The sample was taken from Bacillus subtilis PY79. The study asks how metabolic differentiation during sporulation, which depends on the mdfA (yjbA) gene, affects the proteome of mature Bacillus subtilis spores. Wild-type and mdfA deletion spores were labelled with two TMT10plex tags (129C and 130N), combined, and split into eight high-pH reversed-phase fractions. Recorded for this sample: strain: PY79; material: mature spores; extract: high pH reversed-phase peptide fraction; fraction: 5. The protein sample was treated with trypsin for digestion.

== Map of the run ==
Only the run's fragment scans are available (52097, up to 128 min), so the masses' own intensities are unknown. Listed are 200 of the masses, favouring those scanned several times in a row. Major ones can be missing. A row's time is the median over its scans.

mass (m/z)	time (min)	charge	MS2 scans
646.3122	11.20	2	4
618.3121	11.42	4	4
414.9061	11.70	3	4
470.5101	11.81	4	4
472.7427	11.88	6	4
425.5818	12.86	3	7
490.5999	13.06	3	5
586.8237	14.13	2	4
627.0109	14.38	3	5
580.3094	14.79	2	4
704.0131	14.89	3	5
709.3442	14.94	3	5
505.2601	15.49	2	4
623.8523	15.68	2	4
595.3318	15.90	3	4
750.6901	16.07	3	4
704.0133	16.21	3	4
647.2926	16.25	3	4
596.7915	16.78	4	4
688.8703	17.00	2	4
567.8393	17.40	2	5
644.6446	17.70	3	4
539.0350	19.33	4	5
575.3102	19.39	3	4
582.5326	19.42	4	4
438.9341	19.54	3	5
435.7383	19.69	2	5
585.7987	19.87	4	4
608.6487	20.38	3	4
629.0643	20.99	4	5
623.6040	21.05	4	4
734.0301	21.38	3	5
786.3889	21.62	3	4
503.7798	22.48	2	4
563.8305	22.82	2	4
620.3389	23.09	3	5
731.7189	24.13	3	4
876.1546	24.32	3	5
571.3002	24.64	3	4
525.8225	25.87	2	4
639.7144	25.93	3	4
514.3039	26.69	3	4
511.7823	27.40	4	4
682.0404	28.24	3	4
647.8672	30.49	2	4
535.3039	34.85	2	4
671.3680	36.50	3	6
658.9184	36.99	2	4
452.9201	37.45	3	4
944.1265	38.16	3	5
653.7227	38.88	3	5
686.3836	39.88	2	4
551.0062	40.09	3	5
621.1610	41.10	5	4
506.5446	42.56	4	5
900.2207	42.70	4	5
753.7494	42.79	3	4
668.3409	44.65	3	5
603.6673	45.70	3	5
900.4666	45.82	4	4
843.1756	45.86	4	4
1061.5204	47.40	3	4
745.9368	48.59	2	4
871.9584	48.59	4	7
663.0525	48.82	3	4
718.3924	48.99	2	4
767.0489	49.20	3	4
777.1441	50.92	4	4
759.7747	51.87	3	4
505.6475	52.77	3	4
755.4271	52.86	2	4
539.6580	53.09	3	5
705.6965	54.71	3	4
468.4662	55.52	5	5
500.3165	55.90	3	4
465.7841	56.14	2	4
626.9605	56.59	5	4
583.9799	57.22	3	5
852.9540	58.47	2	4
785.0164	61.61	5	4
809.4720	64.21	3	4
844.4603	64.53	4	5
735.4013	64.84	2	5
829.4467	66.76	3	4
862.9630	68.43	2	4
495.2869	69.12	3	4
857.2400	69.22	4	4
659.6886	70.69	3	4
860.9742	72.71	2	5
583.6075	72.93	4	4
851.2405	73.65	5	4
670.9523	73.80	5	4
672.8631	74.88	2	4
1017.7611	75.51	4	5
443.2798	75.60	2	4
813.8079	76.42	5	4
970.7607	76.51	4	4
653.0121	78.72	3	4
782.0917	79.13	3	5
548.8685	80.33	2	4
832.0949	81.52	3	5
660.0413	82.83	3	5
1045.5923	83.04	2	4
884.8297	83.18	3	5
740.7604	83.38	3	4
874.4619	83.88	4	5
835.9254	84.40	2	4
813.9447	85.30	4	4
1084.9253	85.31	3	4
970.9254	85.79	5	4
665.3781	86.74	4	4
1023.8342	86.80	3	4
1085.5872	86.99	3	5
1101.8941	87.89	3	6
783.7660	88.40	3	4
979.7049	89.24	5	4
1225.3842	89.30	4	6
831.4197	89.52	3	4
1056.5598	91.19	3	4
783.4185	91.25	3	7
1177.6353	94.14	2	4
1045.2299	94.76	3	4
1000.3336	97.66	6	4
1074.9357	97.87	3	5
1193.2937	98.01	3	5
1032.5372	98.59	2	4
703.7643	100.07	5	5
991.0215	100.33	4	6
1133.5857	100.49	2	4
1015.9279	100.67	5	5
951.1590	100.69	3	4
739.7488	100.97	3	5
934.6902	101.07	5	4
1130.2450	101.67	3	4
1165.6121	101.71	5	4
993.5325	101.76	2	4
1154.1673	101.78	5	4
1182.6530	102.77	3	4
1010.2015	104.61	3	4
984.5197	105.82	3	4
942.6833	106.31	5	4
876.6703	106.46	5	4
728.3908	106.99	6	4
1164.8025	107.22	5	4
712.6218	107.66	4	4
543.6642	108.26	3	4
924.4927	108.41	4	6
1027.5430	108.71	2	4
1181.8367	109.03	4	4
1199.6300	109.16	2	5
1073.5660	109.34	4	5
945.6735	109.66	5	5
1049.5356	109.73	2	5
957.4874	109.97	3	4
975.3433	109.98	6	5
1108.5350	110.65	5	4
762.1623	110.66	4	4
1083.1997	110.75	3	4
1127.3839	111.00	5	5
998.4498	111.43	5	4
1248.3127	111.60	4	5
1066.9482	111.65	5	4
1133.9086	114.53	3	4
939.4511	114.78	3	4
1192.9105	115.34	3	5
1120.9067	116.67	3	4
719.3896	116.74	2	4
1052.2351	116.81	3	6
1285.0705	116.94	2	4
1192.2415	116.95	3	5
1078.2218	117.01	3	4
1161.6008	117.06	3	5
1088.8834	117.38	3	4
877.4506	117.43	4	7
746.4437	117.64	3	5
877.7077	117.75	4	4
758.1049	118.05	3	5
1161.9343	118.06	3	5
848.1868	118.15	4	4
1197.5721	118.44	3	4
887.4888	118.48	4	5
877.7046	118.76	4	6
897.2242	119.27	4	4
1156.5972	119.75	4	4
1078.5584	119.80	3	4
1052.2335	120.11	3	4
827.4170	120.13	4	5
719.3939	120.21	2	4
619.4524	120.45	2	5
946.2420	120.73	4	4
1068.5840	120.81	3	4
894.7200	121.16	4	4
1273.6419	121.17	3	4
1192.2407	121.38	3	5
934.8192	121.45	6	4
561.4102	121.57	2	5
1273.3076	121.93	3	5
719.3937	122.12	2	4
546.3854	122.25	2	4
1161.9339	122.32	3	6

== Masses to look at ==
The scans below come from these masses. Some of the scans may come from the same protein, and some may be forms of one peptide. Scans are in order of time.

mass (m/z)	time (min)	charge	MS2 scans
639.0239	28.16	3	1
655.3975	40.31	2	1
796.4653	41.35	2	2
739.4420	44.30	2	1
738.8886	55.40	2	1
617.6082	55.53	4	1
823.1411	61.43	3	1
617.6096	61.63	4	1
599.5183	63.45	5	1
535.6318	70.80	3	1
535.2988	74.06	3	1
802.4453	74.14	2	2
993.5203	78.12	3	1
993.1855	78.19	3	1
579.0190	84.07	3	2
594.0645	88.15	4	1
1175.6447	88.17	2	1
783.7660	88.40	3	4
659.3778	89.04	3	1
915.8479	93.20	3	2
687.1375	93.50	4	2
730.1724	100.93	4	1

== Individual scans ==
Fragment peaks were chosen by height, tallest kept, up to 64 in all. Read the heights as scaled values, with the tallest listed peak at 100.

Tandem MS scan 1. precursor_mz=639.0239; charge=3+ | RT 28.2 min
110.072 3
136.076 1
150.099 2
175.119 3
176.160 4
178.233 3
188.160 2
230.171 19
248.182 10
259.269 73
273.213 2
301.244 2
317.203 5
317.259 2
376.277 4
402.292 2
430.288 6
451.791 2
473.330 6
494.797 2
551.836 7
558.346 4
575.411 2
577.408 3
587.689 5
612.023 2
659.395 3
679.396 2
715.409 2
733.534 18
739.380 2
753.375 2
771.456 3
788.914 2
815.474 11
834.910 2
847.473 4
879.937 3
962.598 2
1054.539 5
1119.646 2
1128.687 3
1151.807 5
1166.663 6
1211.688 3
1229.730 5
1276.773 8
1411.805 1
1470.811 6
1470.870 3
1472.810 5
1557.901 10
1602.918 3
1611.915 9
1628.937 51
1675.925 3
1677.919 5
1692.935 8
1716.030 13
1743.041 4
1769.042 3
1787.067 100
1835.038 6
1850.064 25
Peak labels: 230.171 is whole tag | 317.203 is b1 | 376.277 is y1 | 402.292 is a2 | 430.288 is b2 | 558.346 is b3 | 659.395 is b4 | 733.534 is y2 | 962.598 is y4
Candidate peptides:
1. (tmt)-SLQTM(ox)M(ox)NDK(tmt)K(tmt)	high, 90%

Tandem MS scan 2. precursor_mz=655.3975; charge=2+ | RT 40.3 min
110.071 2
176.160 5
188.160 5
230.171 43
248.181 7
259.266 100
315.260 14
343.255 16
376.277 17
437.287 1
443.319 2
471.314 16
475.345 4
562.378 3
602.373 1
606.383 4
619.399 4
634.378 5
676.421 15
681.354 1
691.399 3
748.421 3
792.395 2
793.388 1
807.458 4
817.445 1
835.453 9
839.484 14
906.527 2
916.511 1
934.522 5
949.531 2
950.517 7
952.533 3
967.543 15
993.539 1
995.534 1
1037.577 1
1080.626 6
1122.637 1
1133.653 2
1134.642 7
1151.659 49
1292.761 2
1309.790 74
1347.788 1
Peak labels: 230.171 is whole tag | 315.260 is a1 | 343.255 is b1 | 376.277 is y1 | 443.319 is a2 | 471.314 is b2 | 475.345 is y2 | 562.378 is y3 | 602.373 is y4-NH3 | 606.383 is a3 | 619.399 is y4 | 634.378 is b3 | 676.421 is y5 | 691.399 is b4 | 748.421 is b5 | 807.458 is a6 | 817.445 is b6-H2O | 835.453 is b6 | 839.484 is y6 | 906.527 is a7 | 916.511 is b7-H2O | 934.522 is b7 | 949.531 is y7-H2O | 950.517 is y7-NH3 | 967.543 is y7 | 1309.790 is precursor
Candidate peptides:
1. (tmt)-IQYGGSVK(tmt)	very high, 99%

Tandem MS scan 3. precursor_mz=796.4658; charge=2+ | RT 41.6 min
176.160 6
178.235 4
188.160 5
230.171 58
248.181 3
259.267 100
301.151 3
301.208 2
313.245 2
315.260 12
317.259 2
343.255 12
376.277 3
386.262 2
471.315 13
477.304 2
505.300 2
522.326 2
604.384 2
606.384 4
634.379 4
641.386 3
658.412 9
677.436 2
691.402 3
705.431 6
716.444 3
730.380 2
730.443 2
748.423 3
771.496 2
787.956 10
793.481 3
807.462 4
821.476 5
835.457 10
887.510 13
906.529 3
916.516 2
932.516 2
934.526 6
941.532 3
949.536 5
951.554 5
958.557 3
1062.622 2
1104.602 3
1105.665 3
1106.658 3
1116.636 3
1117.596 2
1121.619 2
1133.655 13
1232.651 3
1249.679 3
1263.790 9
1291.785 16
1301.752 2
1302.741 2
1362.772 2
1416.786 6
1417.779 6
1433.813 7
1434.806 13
Relative to scan 2, the neutral mass is about 282.14 Da heavier. The peaks in common include that scan's b1, b2, b3, b4, b5, b6 and b7. Shifted by that mass: scan 2's y1 to 658.412 (y4 here), y5 to 958.557 (y8 here), y6 to 1121.619 (y9 here), y7 to 1249.679 (y10 here).
Peak labels: 230.171 is whole tag | 301.151 is y3 | 315.260 is a1 | 343.255 is b1 | 471.315 is b2 | 606.384 is a3 | 634.379 is b3 | 641.386 is y4-NH3 | 658.412 is y4 | 691.402 is b4 | 730.443 is b10^2+ | 748.423 is b5 | 787.956 is precursor-NH3^2+ | 807.462 is a6 | 835.457 is b6 | 906.529 is a7 | 916.516 is b7-H2O | 934.526 is b7 | 941.532 is y8-NH3 | 958.557 is y8 | 1104.602 is y9-NH3 | 1121.619 is y9 | 1232.651 is y10-NH3 | 1249.679 is y10 | 1263.790 is a8 | 1291.785 is b8
Candidate peptides:
1. (tmt)-IQYGGSVK(tmt)PAN	very high, 99%

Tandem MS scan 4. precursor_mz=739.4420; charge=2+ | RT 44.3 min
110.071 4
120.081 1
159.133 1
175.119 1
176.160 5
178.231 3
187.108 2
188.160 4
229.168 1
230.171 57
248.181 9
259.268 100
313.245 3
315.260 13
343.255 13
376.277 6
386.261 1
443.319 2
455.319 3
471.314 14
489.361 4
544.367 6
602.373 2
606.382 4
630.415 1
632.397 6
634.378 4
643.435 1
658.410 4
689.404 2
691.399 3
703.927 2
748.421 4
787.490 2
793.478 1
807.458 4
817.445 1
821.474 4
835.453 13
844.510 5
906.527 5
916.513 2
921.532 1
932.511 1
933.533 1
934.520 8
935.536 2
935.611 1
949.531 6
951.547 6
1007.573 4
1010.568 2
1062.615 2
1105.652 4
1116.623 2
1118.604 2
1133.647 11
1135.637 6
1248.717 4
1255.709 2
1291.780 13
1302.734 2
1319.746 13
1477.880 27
Compared with scan 3, the neutral mass is about 114.05 Da lighter. Recurring here: scan 3's b1, b2, b3, b4, b5, b6, b7 and b8. Shifted by that mass: scan 3's y3 to 187.108 (y2 here), y4 to 544.367 (y3 here), y8 to 844.510 (y7 here), y9 to 1007.573 (y8 here), y10 to 1135.637 (y9 here).
Peak labels: 187.108 is y2 | 230.171 is whole tag | 315.260 is a1 | 343.255 is b1 | 443.319 is a2 | 471.314 is b2 | 544.367 is y3 | 606.382 is a3 | 634.378 is b3 | 643.435 is y4 | 691.399 is b4 | 748.421 is b5 | 787.490 is y6 | 807.458 is a6 | 817.445 is b6-H2O | 835.453 is b6 | 844.510 is y7 | 906.527 is a7 | 916.513 is b7-H2O | 934.520 is b7 | 1007.573 is y8 | 1118.604 is y9-NH3 | 1135.637 is y9 | 1291.780 is b8 | 1477.880 is precursor
Candidate peptides:
1. (tmt)-IQYGGSVK(tmt)PA	very high, 99%

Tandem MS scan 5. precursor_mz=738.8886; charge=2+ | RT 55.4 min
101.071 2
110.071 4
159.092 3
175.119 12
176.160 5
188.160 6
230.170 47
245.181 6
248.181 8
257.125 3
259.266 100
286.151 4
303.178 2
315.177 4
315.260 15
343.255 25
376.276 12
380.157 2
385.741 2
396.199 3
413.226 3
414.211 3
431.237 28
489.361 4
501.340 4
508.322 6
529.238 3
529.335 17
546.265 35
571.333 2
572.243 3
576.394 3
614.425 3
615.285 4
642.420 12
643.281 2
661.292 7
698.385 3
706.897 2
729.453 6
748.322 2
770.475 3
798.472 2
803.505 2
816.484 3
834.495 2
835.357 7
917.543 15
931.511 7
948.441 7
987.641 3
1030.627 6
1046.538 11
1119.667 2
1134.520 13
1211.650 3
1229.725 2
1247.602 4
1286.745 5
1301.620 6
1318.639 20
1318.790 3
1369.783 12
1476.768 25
Peak labels: 101.071 is immonium Q | 159.092 is immonium W | 175.119 is y1 | 230.170 is whole tag | 257.125 is internal-QQ | 286.151 is y2-NH3 | 303.178 is y2 | 315.260 is a1 | 343.255 is b1 | 413.226 is y3-H2O | 414.211 is y3-NH3 | 431.237 is y3 | 501.340 is a2 | 529.238 is y4-NH3 | 529.335 is b2 | 546.265 is y4 | 614.425 is a3 | 642.420 is b3 | 643.281 is y5-H2O | 661.292 is y5 | 729.453 is b4 | 748.322 is y6 | 798.472 is b5-H2O | 816.484 is b5 | 835.357 is y7 | 931.511 is b6 | 948.441 is y8 | 1046.538 is b7 | 1134.520 is y9 | 1476.768 is precursor
Candidate peptides:
1. (tmt)-LWLSSN(deam)DQQR	very high, 99%

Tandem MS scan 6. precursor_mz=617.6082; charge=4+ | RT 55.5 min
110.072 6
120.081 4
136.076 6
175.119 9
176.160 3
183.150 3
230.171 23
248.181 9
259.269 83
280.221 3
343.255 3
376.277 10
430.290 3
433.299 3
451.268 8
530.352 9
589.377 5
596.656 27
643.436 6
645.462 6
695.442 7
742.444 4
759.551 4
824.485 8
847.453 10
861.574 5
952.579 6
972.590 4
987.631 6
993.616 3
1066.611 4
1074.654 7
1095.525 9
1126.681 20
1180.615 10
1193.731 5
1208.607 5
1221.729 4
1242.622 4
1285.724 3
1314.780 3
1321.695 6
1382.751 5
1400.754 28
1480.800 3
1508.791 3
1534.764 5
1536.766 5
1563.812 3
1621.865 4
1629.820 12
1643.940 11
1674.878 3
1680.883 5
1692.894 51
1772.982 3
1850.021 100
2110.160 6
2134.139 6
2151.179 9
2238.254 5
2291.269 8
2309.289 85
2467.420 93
Peak labels: 120.081 is immonium F | 175.119 is y1 | 230.171 is whole tag | 645.462 is y3 | 759.551 is a3 | 987.631 is b5 | 1074.654 is b6 | 1193.731 is a7 | 1221.729 is b7 | 1480.800 is y11 | 1680.883 is y13 | 2467.420 is precursor
Candidate peptides:
1. (tmt)-K(tmt)TVAESFSQEAADK(tmt)LR	high, 90%

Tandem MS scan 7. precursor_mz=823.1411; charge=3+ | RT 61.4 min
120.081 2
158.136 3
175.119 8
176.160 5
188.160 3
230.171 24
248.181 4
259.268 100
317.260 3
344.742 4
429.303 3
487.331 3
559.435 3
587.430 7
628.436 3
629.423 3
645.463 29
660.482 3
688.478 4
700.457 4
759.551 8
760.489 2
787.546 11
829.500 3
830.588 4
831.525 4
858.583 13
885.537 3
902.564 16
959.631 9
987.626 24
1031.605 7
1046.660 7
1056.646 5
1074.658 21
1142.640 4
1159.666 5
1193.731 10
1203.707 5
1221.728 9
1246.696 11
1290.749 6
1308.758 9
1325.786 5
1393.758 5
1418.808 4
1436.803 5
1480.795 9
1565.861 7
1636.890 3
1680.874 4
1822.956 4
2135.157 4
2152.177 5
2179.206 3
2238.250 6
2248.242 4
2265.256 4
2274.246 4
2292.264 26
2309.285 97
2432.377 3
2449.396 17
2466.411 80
Same neutral mass as scan 6, in a different charge state, but 6 min later. Recurring here: that scan's b5, b6, b7, y1, y3, y11 and y13.
Peak labels: 120.081 is immonium F | 175.119 is y1 | 230.171 is whole tag | 344.742 is b2^2+ | 559.435 is a1 | 587.430 is b1 | 628.436 is y3-NH3 | 645.463 is y3 | 660.482 is a2 | 688.478 is b2 | 759.551 is a3 | 760.489 is y4 | 787.546 is b3 | 830.588 is a4 | 831.525 is y5 | 858.583 is b4 | 885.537 is y6-NH3 | 902.564 is y6 | 959.631 is a5 | 987.626 is b5 | 1031.605 is y7 | 1046.660 is a6 | 1056.646 is b6-H2O | 1074.658 is b6 | 1142.640 is y8-NH3 | 1159.666 is y8 | 1193.731 is a7 | 1203.707 is b7-H2O | 1221.728 is b7 | 1246.696 is y9 | 1290.749 is b8-H2O | 1308.758 is b8 | 1393.758 is y10 | 1418.808 is b9-H2O | 1480.795 is y11 | 1565.861 is b10 | 1636.890 is b11 | 1680.874 is y13 | 1822.956 is b13
Candidate peptides:
1. (tmt)-K(tmt)TVAESFSQEAADK(tmt)LR	very high, 99%

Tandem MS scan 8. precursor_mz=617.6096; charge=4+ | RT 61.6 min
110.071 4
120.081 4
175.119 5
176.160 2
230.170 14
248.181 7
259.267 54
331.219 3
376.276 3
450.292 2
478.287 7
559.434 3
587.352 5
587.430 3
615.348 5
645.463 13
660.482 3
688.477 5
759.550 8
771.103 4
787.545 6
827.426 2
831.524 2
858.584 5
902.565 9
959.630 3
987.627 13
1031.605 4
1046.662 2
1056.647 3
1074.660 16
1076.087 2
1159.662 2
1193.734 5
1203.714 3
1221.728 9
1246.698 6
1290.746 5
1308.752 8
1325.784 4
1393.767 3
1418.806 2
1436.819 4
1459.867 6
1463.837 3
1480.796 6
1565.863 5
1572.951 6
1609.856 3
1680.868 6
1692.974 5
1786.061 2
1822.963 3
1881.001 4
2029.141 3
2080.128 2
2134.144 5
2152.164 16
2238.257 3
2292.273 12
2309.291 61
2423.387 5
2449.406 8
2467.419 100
Same precursor as scan 6, but 6 min later. Recurring here: that scan's b5, b6, b7, y1, y3, y11 and y13.
Peak labels: 120.081 is immonium F | 175.119 is y1 | 230.170 is whole tag | 559.434 is a1 | 587.430 is b1 | 645.463 is y3 | 660.482 is a2 | 688.477 is b2 | 759.550 is a3 | 787.545 is b3 | 831.524 is y5 | 858.584 is b4 | 902.565 is y6 | 959.630 is a5 | 987.627 is b5 | 1031.605 is y7 | 1046.662 is a6 | 1056.647 is b6-H2O | 1074.660 is b6 | 1159.662 is y8 | 1193.734 is a7 | 1203.714 is b7-H2O | 1221.728 is b7 | 1246.698 is y9 | 1290.746 is b8-H2O | 1308.752 is b8 | 1393.767 is y10 | 1418.806 is b9-H2O | 1436.819 is b9 | 1480.796 is y11 | 1565.863 is b10 | 1609.856 is y12 | 1680.868 is y13 | 1822.963 is b13 | 1881.001 is y15 | 2467.419 is precursor
Candidate peptides:
1. (tmt)-K(tmt)TVAESFSQEAADK(tmt)LR	very high, 99%

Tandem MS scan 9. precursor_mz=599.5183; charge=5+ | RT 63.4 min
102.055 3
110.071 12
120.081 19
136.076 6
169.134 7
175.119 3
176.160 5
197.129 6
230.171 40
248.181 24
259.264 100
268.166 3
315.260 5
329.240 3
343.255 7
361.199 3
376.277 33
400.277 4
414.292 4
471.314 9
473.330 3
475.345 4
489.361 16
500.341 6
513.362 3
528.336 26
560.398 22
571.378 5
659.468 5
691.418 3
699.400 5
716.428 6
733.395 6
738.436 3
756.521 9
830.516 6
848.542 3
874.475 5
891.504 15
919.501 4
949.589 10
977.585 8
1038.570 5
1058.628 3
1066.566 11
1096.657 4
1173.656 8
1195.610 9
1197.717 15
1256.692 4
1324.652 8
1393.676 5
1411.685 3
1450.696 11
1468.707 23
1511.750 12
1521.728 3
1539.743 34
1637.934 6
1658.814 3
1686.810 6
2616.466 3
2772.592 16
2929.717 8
Peak labels: 102.055 is immonium E | 110.071 is immonium H | 120.081 is immonium F | 230.171 is whole tag | 329.240 is b1 | 376.277 is y1 | 489.361 is y2 | 560.398 is y3 | 659.468 is y4 | 699.400 is b5 | 756.521 is y5 | 919.501 is b7-CH4SO | 1066.566 is b8-CH4SO | 1195.610 is b9-CH4SO | 1324.652 is y23-NH3^2+ | 1411.685 is b11-CH4SO | 1468.707 is b12-CH4SO | 1539.743 is b13-CH4SO | 1686.810 is b14-CH4SO
Candidate peptides:
1. (tmt)-VGAQNM(ox)HFEESGAFTGEISPVALK(tmt)	high, 90%

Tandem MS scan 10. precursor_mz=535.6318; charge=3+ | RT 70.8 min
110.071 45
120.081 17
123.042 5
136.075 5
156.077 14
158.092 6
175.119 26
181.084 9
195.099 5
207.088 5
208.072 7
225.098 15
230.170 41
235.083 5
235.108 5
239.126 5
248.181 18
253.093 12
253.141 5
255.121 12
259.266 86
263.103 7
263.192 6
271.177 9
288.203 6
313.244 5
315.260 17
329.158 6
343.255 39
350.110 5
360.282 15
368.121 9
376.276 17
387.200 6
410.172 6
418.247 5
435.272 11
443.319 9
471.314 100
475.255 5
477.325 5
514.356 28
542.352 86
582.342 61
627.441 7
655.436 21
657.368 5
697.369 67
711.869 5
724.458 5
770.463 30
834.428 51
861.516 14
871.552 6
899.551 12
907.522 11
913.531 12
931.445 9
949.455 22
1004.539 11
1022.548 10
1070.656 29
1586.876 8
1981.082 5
Peak labels: 110.071 is immonium H | 120.081 is immonium F | 158.092 is y1-NH3 | 175.119 is y1 | 225.098 is internal-DH-CO | 230.170 is whole tag | 235.108 is internal-DF-CO | 253.093 is internal-DH | 263.103 is internal-DF | 271.177 is y2-NH3 | 288.203 is y2 | 315.260 is a1 | 343.255 is b1 | 368.121 is internal-DHD | 410.172 is internal-DFF | 418.247 is y3-NH3 | 435.272 is y3 | 443.319 is a2 | 471.314 is b2 | 514.356 is a3 | 542.352 is b3 | 582.342 is y4 | 627.441 is a4 | 655.436 is b4 | 697.369 is y5 | 770.463 is b5 | 834.428 is y6 | 907.522 is b6 | 931.445 is y7-H2O | 949.455 is y7 | 1004.539 is b7-H2O | 1022.548 is b7
Candidate peptides:
1. (tmt)-IQAIDHDFFLR at M+1	very low, 35%
2. (tmt)-LQAIDHDFFIR at M+1	very low, 30%
3. (tmt)-IQAIDHDFFIR at M+1	very low, 30%
I/L variants: identical fragment masses.

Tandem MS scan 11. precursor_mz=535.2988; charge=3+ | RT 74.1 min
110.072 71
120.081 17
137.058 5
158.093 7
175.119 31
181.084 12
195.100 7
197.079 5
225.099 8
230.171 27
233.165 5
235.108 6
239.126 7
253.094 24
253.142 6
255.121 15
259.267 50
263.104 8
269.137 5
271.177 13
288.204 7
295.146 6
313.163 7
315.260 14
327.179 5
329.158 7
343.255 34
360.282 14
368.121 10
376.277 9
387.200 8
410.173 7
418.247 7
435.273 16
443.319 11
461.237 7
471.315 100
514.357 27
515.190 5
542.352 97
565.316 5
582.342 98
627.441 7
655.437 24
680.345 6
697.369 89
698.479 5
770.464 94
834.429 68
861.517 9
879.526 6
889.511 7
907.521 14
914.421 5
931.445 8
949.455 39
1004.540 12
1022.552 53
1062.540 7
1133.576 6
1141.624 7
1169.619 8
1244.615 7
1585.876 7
Peak labels: 110.072 is immonium H | 120.081 is immonium F | 158.093 is y1-NH3 | 175.119 is y1 | 225.099 is internal-DH-CO | 230.171 is whole tag | 235.108 is internal-DF-CO | 253.094 is internal-DH | 263.104 is internal-DF | 271.177 is y2-NH3 | 288.204 is y2 | 295.146 is internal-FF | 315.260 is a1 | 343.255 is b1 | 368.121 is internal-DHD | 410.173 is internal-DFF | 418.247 is y3-NH3 | 435.273 is y3 | 443.319 is a2 | 471.315 is b2 | 514.357 is a3 | 515.190 is internal-DHDF | 542.352 is b3 | 565.316 is y4-NH3 | 582.342 is y4 | 627.441 is a4 | 655.437 is b4 | 680.345 is y5-NH3 | 697.369 is y5 | 770.464 is b5 | 834.429 is y6 | 879.526 is a6 | 889.511 is b6-H2O | 907.521 is b6 | 931.445 is y7-H2O | 949.455 is y7 | 1004.540 is b7-H2O | 1022.552 is b7 | 1062.540 is y8 | 1133.576 is y9 | 1141.624 is a8 | 1169.619 is b8 | 1244.615 is y10-NH3
Candidate peptides:
1. (tmt)-IQAIDHDFFLR	very low, 35%
2. (tmt)-LQAIDHDFFIR	very low, 30%
3. (tmt)-IQAIDHDFFIR	very low, 30%
I/L variants: identical fragment masses.

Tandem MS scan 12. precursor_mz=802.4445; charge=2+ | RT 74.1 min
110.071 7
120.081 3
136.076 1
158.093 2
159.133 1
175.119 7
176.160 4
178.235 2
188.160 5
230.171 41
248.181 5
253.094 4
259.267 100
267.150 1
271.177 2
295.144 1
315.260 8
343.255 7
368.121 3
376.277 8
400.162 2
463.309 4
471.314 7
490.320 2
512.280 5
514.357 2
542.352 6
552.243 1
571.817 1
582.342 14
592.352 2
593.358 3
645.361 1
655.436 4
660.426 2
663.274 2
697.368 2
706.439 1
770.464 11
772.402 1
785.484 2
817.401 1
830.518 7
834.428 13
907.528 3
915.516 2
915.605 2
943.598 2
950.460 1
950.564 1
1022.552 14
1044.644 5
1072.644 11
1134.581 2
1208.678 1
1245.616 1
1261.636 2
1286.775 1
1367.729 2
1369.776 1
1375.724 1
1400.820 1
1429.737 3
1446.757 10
Peak labels: 110.071 is immonium H | 120.081 is immonium F | 158.093 is y1-NH3 | 175.119 is y1 | 230.171 is whole tag | 271.177 is y2-NH3 | 315.260 is a1 | 343.255 is b1 | 368.121 is internal-DHD | 400.162 is internal-HDF | 471.314 is b2 | 514.357 is a3 | 542.352 is b3 | 582.342 is y4 | 655.436 is b4 | 697.368 is y5 | 770.464 is b5 | 817.401 is y6-NH3 | 834.428 is y6 | 907.528 is b6 | 1022.552 is b7 | 1261.636 is y10
Candidate peptides:
1. (tmt)-IQAIDHDFFLR	very low, 35%
2. (tmt)-LQAIDHDFFIR	very low, 30%
3. (tmt)-IQAIDHDFFIR	very low, 30%
I/L variants: identical fragment masses.

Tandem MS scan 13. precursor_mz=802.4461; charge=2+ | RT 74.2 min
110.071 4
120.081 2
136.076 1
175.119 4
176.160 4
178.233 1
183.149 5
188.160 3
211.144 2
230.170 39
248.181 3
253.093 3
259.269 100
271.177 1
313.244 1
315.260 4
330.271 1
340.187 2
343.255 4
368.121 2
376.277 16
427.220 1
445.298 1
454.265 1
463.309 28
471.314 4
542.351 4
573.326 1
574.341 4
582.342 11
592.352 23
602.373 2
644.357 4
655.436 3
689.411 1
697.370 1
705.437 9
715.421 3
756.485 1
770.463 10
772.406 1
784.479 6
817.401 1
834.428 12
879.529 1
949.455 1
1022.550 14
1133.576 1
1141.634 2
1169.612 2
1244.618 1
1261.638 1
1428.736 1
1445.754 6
Peak labels: 110.071 is immonium H | 120.081 is immonium F | 175.119 is y1 | 230.170 is whole tag | 271.177 is y2-NH3 | 315.260 is a1 | 343.255 is b1 | 368.121 is internal-DHD | 454.265 is b6^2+ | 471.314 is b2 | 542.351 is b3 | 582.342 is y4 | 655.436 is b4 | 697.370 is y5 | 770.463 is b5 | 817.401 is y6-NH3 | 834.428 is y6 | 949.455 is y7 | 1022.550 is b7 | 1133.576 is y9 | 1169.612 is b8 | 1244.618 is y10-NH3 | 1261.638 is y10
Candidate peptides:
1. (tmt)-IQAIDHDFFLR	very low, 35%
2. (tmt)-LQAIDHDFFIR	very low, 30%
3. (tmt)-IQAIDHDFFIR	very low, 30%
I/L variants: identical fragment masses.

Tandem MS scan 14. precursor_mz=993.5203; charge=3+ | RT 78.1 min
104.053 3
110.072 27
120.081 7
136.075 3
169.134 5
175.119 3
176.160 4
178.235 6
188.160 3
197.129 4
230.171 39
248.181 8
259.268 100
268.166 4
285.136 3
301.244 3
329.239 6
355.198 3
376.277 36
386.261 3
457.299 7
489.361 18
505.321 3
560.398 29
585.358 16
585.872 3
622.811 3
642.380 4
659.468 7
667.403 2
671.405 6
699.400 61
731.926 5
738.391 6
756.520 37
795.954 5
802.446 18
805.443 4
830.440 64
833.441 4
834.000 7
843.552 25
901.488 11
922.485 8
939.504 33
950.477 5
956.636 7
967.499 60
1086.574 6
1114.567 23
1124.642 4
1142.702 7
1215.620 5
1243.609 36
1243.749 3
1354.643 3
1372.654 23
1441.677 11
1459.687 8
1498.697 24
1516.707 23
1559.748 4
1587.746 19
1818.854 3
Peak labels: 104.053 is immonium M | 110.072 is immonium H | 120.081 is immonium F | 169.134 is internal-PV-CO | 197.129 is internal-PV | 230.171 is whole tag | 268.166 is internal-PVA | 285.136 is internal-HF | 301.244 is a1 | 329.239 is b1 | 355.198 is internal-SPVA | 376.277 is y1 | 386.261 is b2 | 457.299 is b3 | 489.361 is y2 | 560.398 is y3 | 585.358 is b4 | 659.468 is y4 | 671.405 is a5 | 699.400 is b5 | 756.520 is y5 | 802.446 is a6 | 830.440 is b6 | 843.552 is y6 | 939.504 is a7 | 950.477 is b7-NH3 | 956.636 is y7 | 967.499 is b7 | 1086.574 is a8 | 1114.567 is b8 | 1142.702 is y9 | 1215.620 is a9 | 1243.609 is b9 | 1243.749 is y10 | 1354.643 is b10-H2O | 1372.654 is b10 | 1441.677 is b11-H2O | 1459.687 is b11 | 1498.697 is b12-H2O | 1516.707 is b12 | 1559.748 is a13 | 1587.746 is b13
Candidate peptides:
1. (tmt)-VGAQNMHFEESGAFTGEISPVALK(tmt) at M+1	very high, 99%

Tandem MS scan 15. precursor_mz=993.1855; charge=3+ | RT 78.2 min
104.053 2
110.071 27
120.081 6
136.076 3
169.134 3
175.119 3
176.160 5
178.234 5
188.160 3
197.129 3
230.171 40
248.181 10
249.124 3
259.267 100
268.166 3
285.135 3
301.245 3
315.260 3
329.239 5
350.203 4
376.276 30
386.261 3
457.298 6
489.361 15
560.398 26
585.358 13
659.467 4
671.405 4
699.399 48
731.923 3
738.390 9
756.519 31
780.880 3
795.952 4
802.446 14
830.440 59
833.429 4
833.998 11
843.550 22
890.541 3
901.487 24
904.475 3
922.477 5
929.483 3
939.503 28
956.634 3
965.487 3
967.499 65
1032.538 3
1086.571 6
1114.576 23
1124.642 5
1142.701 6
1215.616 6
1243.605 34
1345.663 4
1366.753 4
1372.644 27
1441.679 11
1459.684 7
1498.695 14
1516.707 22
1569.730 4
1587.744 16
Against scan 9, the neutral mass is about 16.02 Da lighter. Shared peaks include scan 9's b1, b5, y1, y2, y3, y4 and y5.
Peak labels: 104.053 is immonium M | 110.071 is immonium H | 120.081 is immonium F | 169.134 is internal-PV-CO | 197.129 is internal-PV | 230.171 is whole tag | 249.124 is internal-FT | 268.166 is internal-PVA | 285.135 is internal-HF | 301.245 is a1 | 329.239 is b1 | 376.276 is y1 | 386.261 is b2 | 457.298 is b3 | 489.361 is y2 | 560.398 is y3 | 585.358 is b4 | 659.467 is y4 | 671.405 is a5 | 699.399 is b5 | 756.519 is y5 | 802.446 is a6 | 830.440 is b6 | 843.550 is y6 | 939.503 is a7 | 956.634 is y7 | 967.499 is b7 | 1086.571 is a8 | 1114.576 is b8 | 1142.701 is y9 | 1215.616 is a9 | 1243.605 is b9 | 1372.644 is b10 | 1441.679 is b11-H2O | 1459.684 is b11 | 1498.695 is b12-H2O | 1516.707 is b12 | 1569.730 is b13-H2O | 1587.744 is b13
Candidate peptides:
1. (tmt)-VGAQNMHFEESGAFTGEISPVALK(tmt)	very high, 99%

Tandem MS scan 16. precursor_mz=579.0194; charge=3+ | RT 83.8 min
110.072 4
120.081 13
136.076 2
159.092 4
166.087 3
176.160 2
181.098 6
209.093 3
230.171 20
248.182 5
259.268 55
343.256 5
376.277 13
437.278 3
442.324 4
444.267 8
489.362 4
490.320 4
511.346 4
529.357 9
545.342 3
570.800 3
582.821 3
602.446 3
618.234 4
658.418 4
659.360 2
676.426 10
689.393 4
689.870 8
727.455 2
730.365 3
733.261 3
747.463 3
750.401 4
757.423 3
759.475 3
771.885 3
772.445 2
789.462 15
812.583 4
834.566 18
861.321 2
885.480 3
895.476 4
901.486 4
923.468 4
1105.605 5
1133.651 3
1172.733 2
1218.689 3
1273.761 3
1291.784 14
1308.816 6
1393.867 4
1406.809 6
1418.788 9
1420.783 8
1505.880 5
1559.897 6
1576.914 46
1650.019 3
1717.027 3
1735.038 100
Peak labels: no assignments
Candidate peptides: no peptide assigned

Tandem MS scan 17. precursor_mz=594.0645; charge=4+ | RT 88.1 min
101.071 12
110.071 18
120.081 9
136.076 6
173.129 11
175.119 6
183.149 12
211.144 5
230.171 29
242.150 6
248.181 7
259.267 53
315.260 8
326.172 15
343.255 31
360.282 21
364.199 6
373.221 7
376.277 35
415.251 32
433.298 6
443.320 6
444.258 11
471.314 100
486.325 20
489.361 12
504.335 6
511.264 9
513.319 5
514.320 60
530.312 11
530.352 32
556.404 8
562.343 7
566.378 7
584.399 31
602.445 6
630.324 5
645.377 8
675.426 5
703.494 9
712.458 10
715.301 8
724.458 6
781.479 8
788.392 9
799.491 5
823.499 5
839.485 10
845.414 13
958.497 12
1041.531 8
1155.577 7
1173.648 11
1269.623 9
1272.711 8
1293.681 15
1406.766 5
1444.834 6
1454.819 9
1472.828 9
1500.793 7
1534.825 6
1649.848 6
Peak labels: 101.071 is immonium Q | 110.071 is immonium H | 230.171 is whole tag | 315.260 is a1 | 343.255 is b1 | 443.320 is a2 | 471.314 is b2 | 556.404 is a3 | 584.399 is b3 | 712.458 is b4 | 715.301 is y6-NH3 | 781.479 is b5-H2O | 799.491 is b5 | 845.414 is y7 | 958.497 is y8 | 1041.531 is y9-CH4SO | 1155.577 is y10-CH4SO | 1269.623 is y11-CH4SO
Candidate peptides:
1. (tmt)-LQLQSLQNNM(ox)ILQHPLDV with an aluminium ion in place of three protons (+23.958 Da) (unlocalised)	low, 40%

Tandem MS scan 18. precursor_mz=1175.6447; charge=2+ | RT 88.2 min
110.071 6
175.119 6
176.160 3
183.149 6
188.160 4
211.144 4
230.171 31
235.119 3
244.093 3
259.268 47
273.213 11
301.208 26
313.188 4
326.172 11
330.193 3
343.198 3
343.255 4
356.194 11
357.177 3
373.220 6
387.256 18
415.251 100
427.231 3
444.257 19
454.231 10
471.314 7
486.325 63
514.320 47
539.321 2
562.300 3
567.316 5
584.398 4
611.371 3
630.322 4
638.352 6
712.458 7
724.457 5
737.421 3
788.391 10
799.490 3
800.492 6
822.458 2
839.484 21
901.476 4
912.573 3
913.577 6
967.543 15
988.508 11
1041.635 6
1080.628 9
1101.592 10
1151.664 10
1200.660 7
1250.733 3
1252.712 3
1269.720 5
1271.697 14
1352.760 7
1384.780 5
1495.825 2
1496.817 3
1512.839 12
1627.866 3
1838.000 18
Peak labels: 110.071 is immonium H | 230.171 is whole tag | 343.255 is b1 | 471.314 is b2 | 562.300 is y5-H2O | 584.398 is b3 | 712.458 is b4 | 799.490 is b5 | 800.492 is b5 isotope | 912.573 is b6 | 913.577 is b6 isotope
Candidate peptides:
1. (tmt)-LQLQSLQNNM(ox)ILQHPLDV at M+1	low, 45%
2. (tmt)-LQLQSLQNN(deam)M(ox)ILQHPLDV	very low, 5%
Either deamidation, or the instrument picked a heavier isotope.

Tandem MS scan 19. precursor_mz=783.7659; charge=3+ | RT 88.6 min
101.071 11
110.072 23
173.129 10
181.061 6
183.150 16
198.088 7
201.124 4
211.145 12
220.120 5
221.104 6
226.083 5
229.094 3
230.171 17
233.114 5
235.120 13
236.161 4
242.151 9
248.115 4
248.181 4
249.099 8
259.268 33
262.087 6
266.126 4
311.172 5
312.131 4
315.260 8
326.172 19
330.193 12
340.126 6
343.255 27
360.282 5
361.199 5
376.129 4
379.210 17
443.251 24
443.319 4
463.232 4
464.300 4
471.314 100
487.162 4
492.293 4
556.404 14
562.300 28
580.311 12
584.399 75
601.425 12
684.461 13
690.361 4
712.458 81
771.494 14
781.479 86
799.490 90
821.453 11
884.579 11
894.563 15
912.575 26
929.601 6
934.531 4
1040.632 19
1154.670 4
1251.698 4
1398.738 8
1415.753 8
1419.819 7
Peak labels: 101.071 is immonium Q | 110.072 is immonium H | 173.129 is internal-SL-CO | 183.150 is internal-PL-CO | 201.124 is internal-SL | 211.145 is internal-PL | 229.094 is internal-NN | 230.171 is whole tag | 233.114 is y2 | 235.120 is internal-HP | 242.151 is internal-QL | 262.087 is internal-NM(ox) | 266.126 is internal-QH | 315.260 is a1 | 326.172 is internal-PLD | 343.255 is b1 | 376.129 is internal-NNM(ox) | 379.210 is internal-LQH | 443.251 is y4 | 443.319 is a2 | 463.232 is internal-HPLD | 471.314 is b2 | 492.293 is internal-ILQH | 556.404 is a3 | 562.300 is y5-H2O | 580.311 is y5 | 584.399 is b3 | 684.461 is a4 | 690.361 is y6-H2O | 712.458 is b4 | 771.494 is a5 | 781.479 is b5-H2O | 799.490 is b5 | 821.453 is y7 | 884.579 is a6 | 894.563 is b6-H2O | 912.575 is b6 | 934.531 is y8 | 1040.632 is b7 | 1154.670 is b8 | 1251.698 is b9-NH3 | 1398.738 is b10-NH3 | 1415.753 is b10
Candidate peptides:
1. (tmt)-LQLQSLQNNM(ox)ILQHPLDV	very high, 99%

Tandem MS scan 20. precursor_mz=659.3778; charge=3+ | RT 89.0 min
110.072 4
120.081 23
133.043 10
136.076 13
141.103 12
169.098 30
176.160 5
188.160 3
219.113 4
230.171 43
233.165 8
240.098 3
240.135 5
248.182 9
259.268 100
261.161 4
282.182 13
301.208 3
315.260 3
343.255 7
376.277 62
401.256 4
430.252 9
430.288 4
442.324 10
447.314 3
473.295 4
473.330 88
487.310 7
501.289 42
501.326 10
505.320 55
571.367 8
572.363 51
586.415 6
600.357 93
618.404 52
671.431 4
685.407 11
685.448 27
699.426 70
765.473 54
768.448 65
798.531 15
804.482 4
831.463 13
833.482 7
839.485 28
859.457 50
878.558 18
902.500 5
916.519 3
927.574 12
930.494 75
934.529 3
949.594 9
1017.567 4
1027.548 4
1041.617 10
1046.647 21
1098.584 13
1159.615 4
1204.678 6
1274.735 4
Peak labels: 120.081 is immonium F | 133.043 is immonium C(cam) | 141.103 is internal-AP-CO | 169.098 is internal-AP | 230.171 is whole tag | 233.165 is internal-LF-CO | 240.135 is internal-APA | 261.161 is internal-LF | 282.182 is internal-PAL | 301.208 is b1 | 376.277 is y1 | 430.252 is b2 | 473.295 is a3 | 487.310 is y2-H2O | 501.289 is b3 | 505.320 is y2 | 572.363 is a4 | 600.357 is b4 | 618.404 is y3 | 671.431 is a5 | 699.426 is b5 | 765.473 is y4 | 831.463 is a6 | 859.457 is b6 | 878.558 is y5 | 902.500 is a7 | 930.494 is b7 | 949.594 is y6 | 1027.548 is b8 | 1046.647 is y7 | 1098.584 is b9
Candidate peptides:
1. (tmt)-AEAVVC(cam)APALFLEK(tmt)	high, 90%

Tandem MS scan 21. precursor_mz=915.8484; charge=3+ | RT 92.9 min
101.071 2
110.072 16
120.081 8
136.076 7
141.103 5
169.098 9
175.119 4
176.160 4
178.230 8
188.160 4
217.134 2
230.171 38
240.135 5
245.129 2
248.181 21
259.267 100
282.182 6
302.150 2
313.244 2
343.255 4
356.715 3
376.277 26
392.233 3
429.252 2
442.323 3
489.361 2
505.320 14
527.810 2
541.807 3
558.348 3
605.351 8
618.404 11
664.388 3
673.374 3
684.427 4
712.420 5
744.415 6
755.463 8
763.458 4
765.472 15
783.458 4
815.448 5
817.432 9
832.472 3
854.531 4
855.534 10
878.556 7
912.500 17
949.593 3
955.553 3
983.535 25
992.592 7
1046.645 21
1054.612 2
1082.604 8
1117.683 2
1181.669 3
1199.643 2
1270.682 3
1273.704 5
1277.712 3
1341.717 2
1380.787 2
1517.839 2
Relative to scan 20, this peptide measures about 769.41 Da heavier. Shared peaks include that scan's y1, y2, y3, y4, y5, y6 and y7. Shifted by that mass: that scan's b2 to 1199.643 (b10 here), b3 to 1270.682 (b11 here).
Peak labels: 120.081 is immonium F | 230.171 is whole tag | 240.135 is internal-PAA | 282.182 is internal-IPA | 376.277 is y1 | 429.252 is internal-PALF | 505.320 is y2 | 558.348 is internal-K(tmt)AE | 618.404 is y3 | 673.374 is internal-DK(tmt)AE | 712.420 is internal-PAADK(tmt) | 765.472 is y4 | 783.458 is internal-PAADK(tmt)A | 878.556 is y5 | 949.593 is y6 | 1046.645 is y7 | 1117.683 is y8 | 1199.643 is b10 | 1270.682 is b11 | 1277.712 is y9
Candidate peptides:
1. SSIPAADK(tmt)AEAVVC(cam)APALFLEK(tmt)	very high, 99%

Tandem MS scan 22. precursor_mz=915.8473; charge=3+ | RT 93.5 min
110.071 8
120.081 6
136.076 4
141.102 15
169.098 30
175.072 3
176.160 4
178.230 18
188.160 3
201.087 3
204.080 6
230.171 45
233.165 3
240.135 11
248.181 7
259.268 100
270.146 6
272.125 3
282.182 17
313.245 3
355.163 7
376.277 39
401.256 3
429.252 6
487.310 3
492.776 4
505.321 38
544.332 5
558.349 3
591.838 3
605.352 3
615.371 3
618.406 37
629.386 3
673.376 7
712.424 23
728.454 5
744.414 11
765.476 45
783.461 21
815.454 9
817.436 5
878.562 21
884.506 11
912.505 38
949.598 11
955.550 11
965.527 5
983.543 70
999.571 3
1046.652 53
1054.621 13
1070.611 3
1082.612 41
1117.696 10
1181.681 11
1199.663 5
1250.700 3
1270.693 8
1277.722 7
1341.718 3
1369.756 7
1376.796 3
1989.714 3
The same precursor as scan 21. The peaks in common include scan 21's y2, y3, y4, y5, y6, y7, y8 and y9.
Peak labels: 120.081 is immonium F | 175.072 is b2 | 230.171 is whole tag | 240.135 is internal-PAA | 270.146 is b3-H2O | 272.125 is internal-AEA | 282.182 is internal-IPA | 355.163 is internal-PAAD | 376.277 is y1 | 429.252 is internal-PALF | 487.310 is y2-H2O | 505.321 is y2 | 544.332 is internal-ADK(tmt) | 558.349 is internal-K(tmt)AE | 615.371 is internal-AADK(tmt) | 618.406 is y3 | 629.386 is internal-K(tmt)AEA | 673.376 is internal-DK(tmt)AE | 712.424 is internal-PAADK(tmt) | 765.476 is y4 | 783.461 is internal-PAADK(tmt)A | 878.562 is y5 | 949.598 is y6 | 999.571 is b8 | 1046.652 is y7 | 1070.611 is b9 | 1117.696 is y8 | 1199.663 is b10 | 1270.693 is b11 | 1277.722 is y9 | 1369.756 is b12 | 1376.796 is y10
Candidate peptides:
1. SSIPAADK(tmt)AEAVVC(cam)APALFLEK(tmt)	very high, 99%

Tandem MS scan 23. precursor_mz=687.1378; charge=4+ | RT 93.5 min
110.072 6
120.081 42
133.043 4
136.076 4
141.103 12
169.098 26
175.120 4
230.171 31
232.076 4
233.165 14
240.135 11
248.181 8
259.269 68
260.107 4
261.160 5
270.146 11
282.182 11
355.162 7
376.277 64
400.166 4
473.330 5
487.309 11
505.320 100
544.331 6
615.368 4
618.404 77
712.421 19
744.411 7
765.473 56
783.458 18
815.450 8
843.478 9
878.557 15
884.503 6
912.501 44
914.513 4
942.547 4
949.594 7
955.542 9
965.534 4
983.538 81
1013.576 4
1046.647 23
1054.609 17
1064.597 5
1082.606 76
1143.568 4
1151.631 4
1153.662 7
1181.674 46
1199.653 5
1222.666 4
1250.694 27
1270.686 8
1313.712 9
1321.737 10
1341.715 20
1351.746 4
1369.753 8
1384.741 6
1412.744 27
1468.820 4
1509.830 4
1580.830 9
The same neutral mass as scan 21, at another charge. Shared peaks include scan 21's b11, y1, y2, y3, y4, y5, y6 and y7.
Peak labels: 120.081 is immonium F | 133.043 is immonium C(cam) | 230.171 is whole tag | 240.135 is internal-PAA | 270.146 is b3-H2O | 282.182 is internal-IPA | 355.162 is internal-PAAD | 376.277 is y1 | 400.166 is internal-C(cam)APA | 487.309 is y2-H2O | 505.320 is y2 | 544.331 is internal-ADK(tmt) | 615.368 is internal-AADK(tmt) | 618.404 is y3 | 712.421 is internal-PAADK(tmt) | 765.473 is y4 | 783.458 is internal-PAADK(tmt)A | 878.557 is y5 | 949.594 is y6 | 1046.647 is y7 | 1199.653 is b10 | 1270.686 is b11 | 1351.746 is b12-H2O | 1369.753 is b12 | 1468.820 is b13
Candidate peptides:
1. SSIPAADK(tmt)AEAVVC(cam)APALFLEK(tmt)	very high, 99%

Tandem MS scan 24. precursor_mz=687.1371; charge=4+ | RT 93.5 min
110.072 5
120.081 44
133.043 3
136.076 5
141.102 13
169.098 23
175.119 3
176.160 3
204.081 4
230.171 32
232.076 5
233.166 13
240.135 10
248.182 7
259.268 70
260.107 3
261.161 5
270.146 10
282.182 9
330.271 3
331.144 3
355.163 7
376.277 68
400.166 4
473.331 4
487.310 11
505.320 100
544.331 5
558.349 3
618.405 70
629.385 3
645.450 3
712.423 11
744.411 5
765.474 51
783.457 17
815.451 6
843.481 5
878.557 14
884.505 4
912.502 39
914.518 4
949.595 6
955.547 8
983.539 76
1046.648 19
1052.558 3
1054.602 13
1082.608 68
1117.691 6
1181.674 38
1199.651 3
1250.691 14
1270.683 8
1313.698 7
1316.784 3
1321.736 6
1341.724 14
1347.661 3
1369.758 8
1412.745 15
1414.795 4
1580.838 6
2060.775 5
The same neutral mass as scan 22, in a different charge state and at about the same time. Shared peaks include scan 22's y1, y2, y3, y4, y5, y6, y7 and y8.
Peak labels: 120.081 is immonium F | 133.043 is immonium C(cam) | 141.102 is internal-PA-CO | 169.098 is internal-PA | 204.081 is internal-C(cam)A-CO | 230.171 is whole tag | 232.076 is internal-C(cam)A | 233.166 is internal-LF-CO | 240.135 is internal-PAA | 260.107 is internal-VC(cam) | 261.161 is internal-LF | 270.146 is b3-H2O | 282.182 is internal-IPA | 331.144 is internal-VC(cam)A | 355.163 is internal-PAAD | 376.277 is y1 | 400.166 is internal-C(cam)APA | 487.310 is y2-H2O | 505.320 is y2 | 544.331 is internal-ADK(tmt) | 558.349 is internal-K(tmt)AE | 618.405 is y3 | 629.385 is internal-K(tmt)AEA | 712.423 is internal-PAADK(tmt) | 765.474 is y4 | 783.457 is internal-PAADK(tmt)A | 878.557 is y5 | 949.595 is y6 | 1046.648 is y7 | 1117.691 is y8 | 1199.651 is b10 | 1270.683 is b11 | 1369.758 is b12
Candidate peptides:
1. SSIPAADK(tmt)AEAVVC(cam)APALFLEK(tmt)	very high, 99%

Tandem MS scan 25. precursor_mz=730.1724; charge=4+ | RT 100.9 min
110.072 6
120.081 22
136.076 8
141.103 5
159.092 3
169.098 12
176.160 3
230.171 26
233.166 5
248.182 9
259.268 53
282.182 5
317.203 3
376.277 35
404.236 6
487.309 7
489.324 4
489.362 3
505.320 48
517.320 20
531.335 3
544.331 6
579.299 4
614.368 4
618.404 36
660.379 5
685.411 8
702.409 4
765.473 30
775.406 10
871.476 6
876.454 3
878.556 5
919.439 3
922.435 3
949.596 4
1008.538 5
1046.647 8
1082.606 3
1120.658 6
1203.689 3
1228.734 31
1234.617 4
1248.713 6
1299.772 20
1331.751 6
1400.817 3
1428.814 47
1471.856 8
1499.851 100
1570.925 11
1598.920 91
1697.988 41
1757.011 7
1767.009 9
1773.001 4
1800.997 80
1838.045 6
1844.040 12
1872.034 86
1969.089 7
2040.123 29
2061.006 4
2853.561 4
Compared with scan 21, this peptide measures about 172.14 Da heavier. Shared peaks include scan 21's y1, y2, y3, y4, y5, y6 and y7.
Peak labels: 120.081 is immonium F | 141.103 is internal-PA-CO | 169.098 is internal-PA | 230.171 is whole tag | 282.182 is internal-IPA | 317.203 is b1 | 376.277 is y1 | 404.236 is b2 | 487.309 is y2-H2O | 489.324 is a3 | 505.320 is y2 | 517.320 is b3 | 544.331 is internal-ADK(tmt) | 614.368 is b4 | 618.404 is y3 | 660.379 is y10^2+ | 685.411 is b5 | 765.473 is y4 | 871.476 is b7 | 878.556 is y5 | 949.596 is y6 | 1046.647 is y7 | 1228.734 is b8 | 1248.713 is y20-H2O^2+ | 1299.772 is b9 | 1400.817 is y11-H2O | 1428.814 is b10 | 1471.856 is y12-H2O | 1499.851 is b11 | 1570.925 is a12 | 1598.920 is b12 | 1697.988 is b13 | 1773.001 is a14 | 1800.997 is b14 | 1844.040 is a15 | 1872.034 is b15 | 1969.089 is b16 | 2040.123 is b17
Candidate peptides:
1. (tmt)-SSIPAADK(tmt)AEAVVCAPALFLEK(tmt)	very high, 99%

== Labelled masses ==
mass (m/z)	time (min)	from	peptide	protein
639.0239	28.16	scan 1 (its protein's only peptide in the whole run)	(tmt)-SLQTM(ox)M(ox)NDK(tmt)K(tmt)	yngL (rests on one peptide)
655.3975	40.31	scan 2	(tmt)-IQYGGSVK(tmt)	tpiA
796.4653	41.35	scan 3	(tmt)-IQYGGSVK(tmt)PAN	tpiA
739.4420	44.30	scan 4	(tmt)-IQYGGSVK(tmt)PA	tpiA
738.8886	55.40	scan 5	(tmt)-LWLSSN(deam)DQQR	ytzC
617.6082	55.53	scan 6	(tmt)-K(tmt)TVAESFSQEAADK(tmt)LR	tpiA
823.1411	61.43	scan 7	(tmt)-K(tmt)TVAESFSQEAADK(tmt)LR	tpiA
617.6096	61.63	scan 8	(tmt)-K(tmt)TVAESFSQEAADK(tmt)LR	tpiA
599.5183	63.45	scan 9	(tmt)-VGAQNM(ox)HFEESGAFTGEISPVALK(tmt)	tpiA
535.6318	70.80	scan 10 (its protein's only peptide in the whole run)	(tmt)-IQAIDHDFFLR at M+1 (I or L uncertain)	yvbK (rests on one peptide)
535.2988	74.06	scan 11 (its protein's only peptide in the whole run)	(tmt)-IQAIDHDFFLR (I or L uncertain)	yvbK (rests on one peptide)
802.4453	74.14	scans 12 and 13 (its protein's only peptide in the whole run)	(tmt)-IQAIDHDFFLR (I or L uncertain)	yvbK (rests on one peptide)
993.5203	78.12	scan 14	(tmt)-VGAQNMHFEESGAFTGEISPVALK(tmt) at M+1	tpiA
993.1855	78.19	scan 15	(tmt)-VGAQNMHFEESGAFTGEISPVALK(tmt)	tpiA
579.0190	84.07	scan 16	not assigned	-
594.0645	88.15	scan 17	(tmt)-LQLQSLQNNM(ox)ILQHPLDV, carrying an aluminium ion in place of three protons (+23.958 Da) at an undetermined site (only a guess)	ytzC, if the peptide is right
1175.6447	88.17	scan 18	(tmt)-LQLQSLQNNM(ox)ILQHPLDV at M+1 (only a guess)	ytzC, if the peptide is right
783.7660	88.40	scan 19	(tmt)-LQLQSLQNNM(ox)ILQHPLDV	ytzC
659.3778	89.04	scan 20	(tmt)-AEAVVC(cam)APALFLEK(tmt)	tpiA
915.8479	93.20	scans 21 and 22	SSIPAADK(tmt)AEAVVC(cam)APALFLEK(tmt)	tpiA
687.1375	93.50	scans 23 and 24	SSIPAADK(tmt)AEAVVC(cam)APALFLEK(tmt)	tpiA
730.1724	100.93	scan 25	(tmt)-SSIPAADK(tmt)AEAVVCAPALFLEK(tmt)	tpiA

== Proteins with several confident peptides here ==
- Scans 2, 3, 4, 6, 7, 8, 9, 14, 15, 20, 21, 22, 23, 24 and 25: 7 peptides of Triosephosphate isomerase (tpiA, P27876). These scans cover residues 28-49, 61-84 and 192-218 of its 253 residues.
- Scans 5 and 19: 2 peptides of Uncharacterized protein YtzC (ytzC, O32073). These scans cover residues 56-65 and 73-90 of its 90 residues. Scans 17 and 18 may belong here too.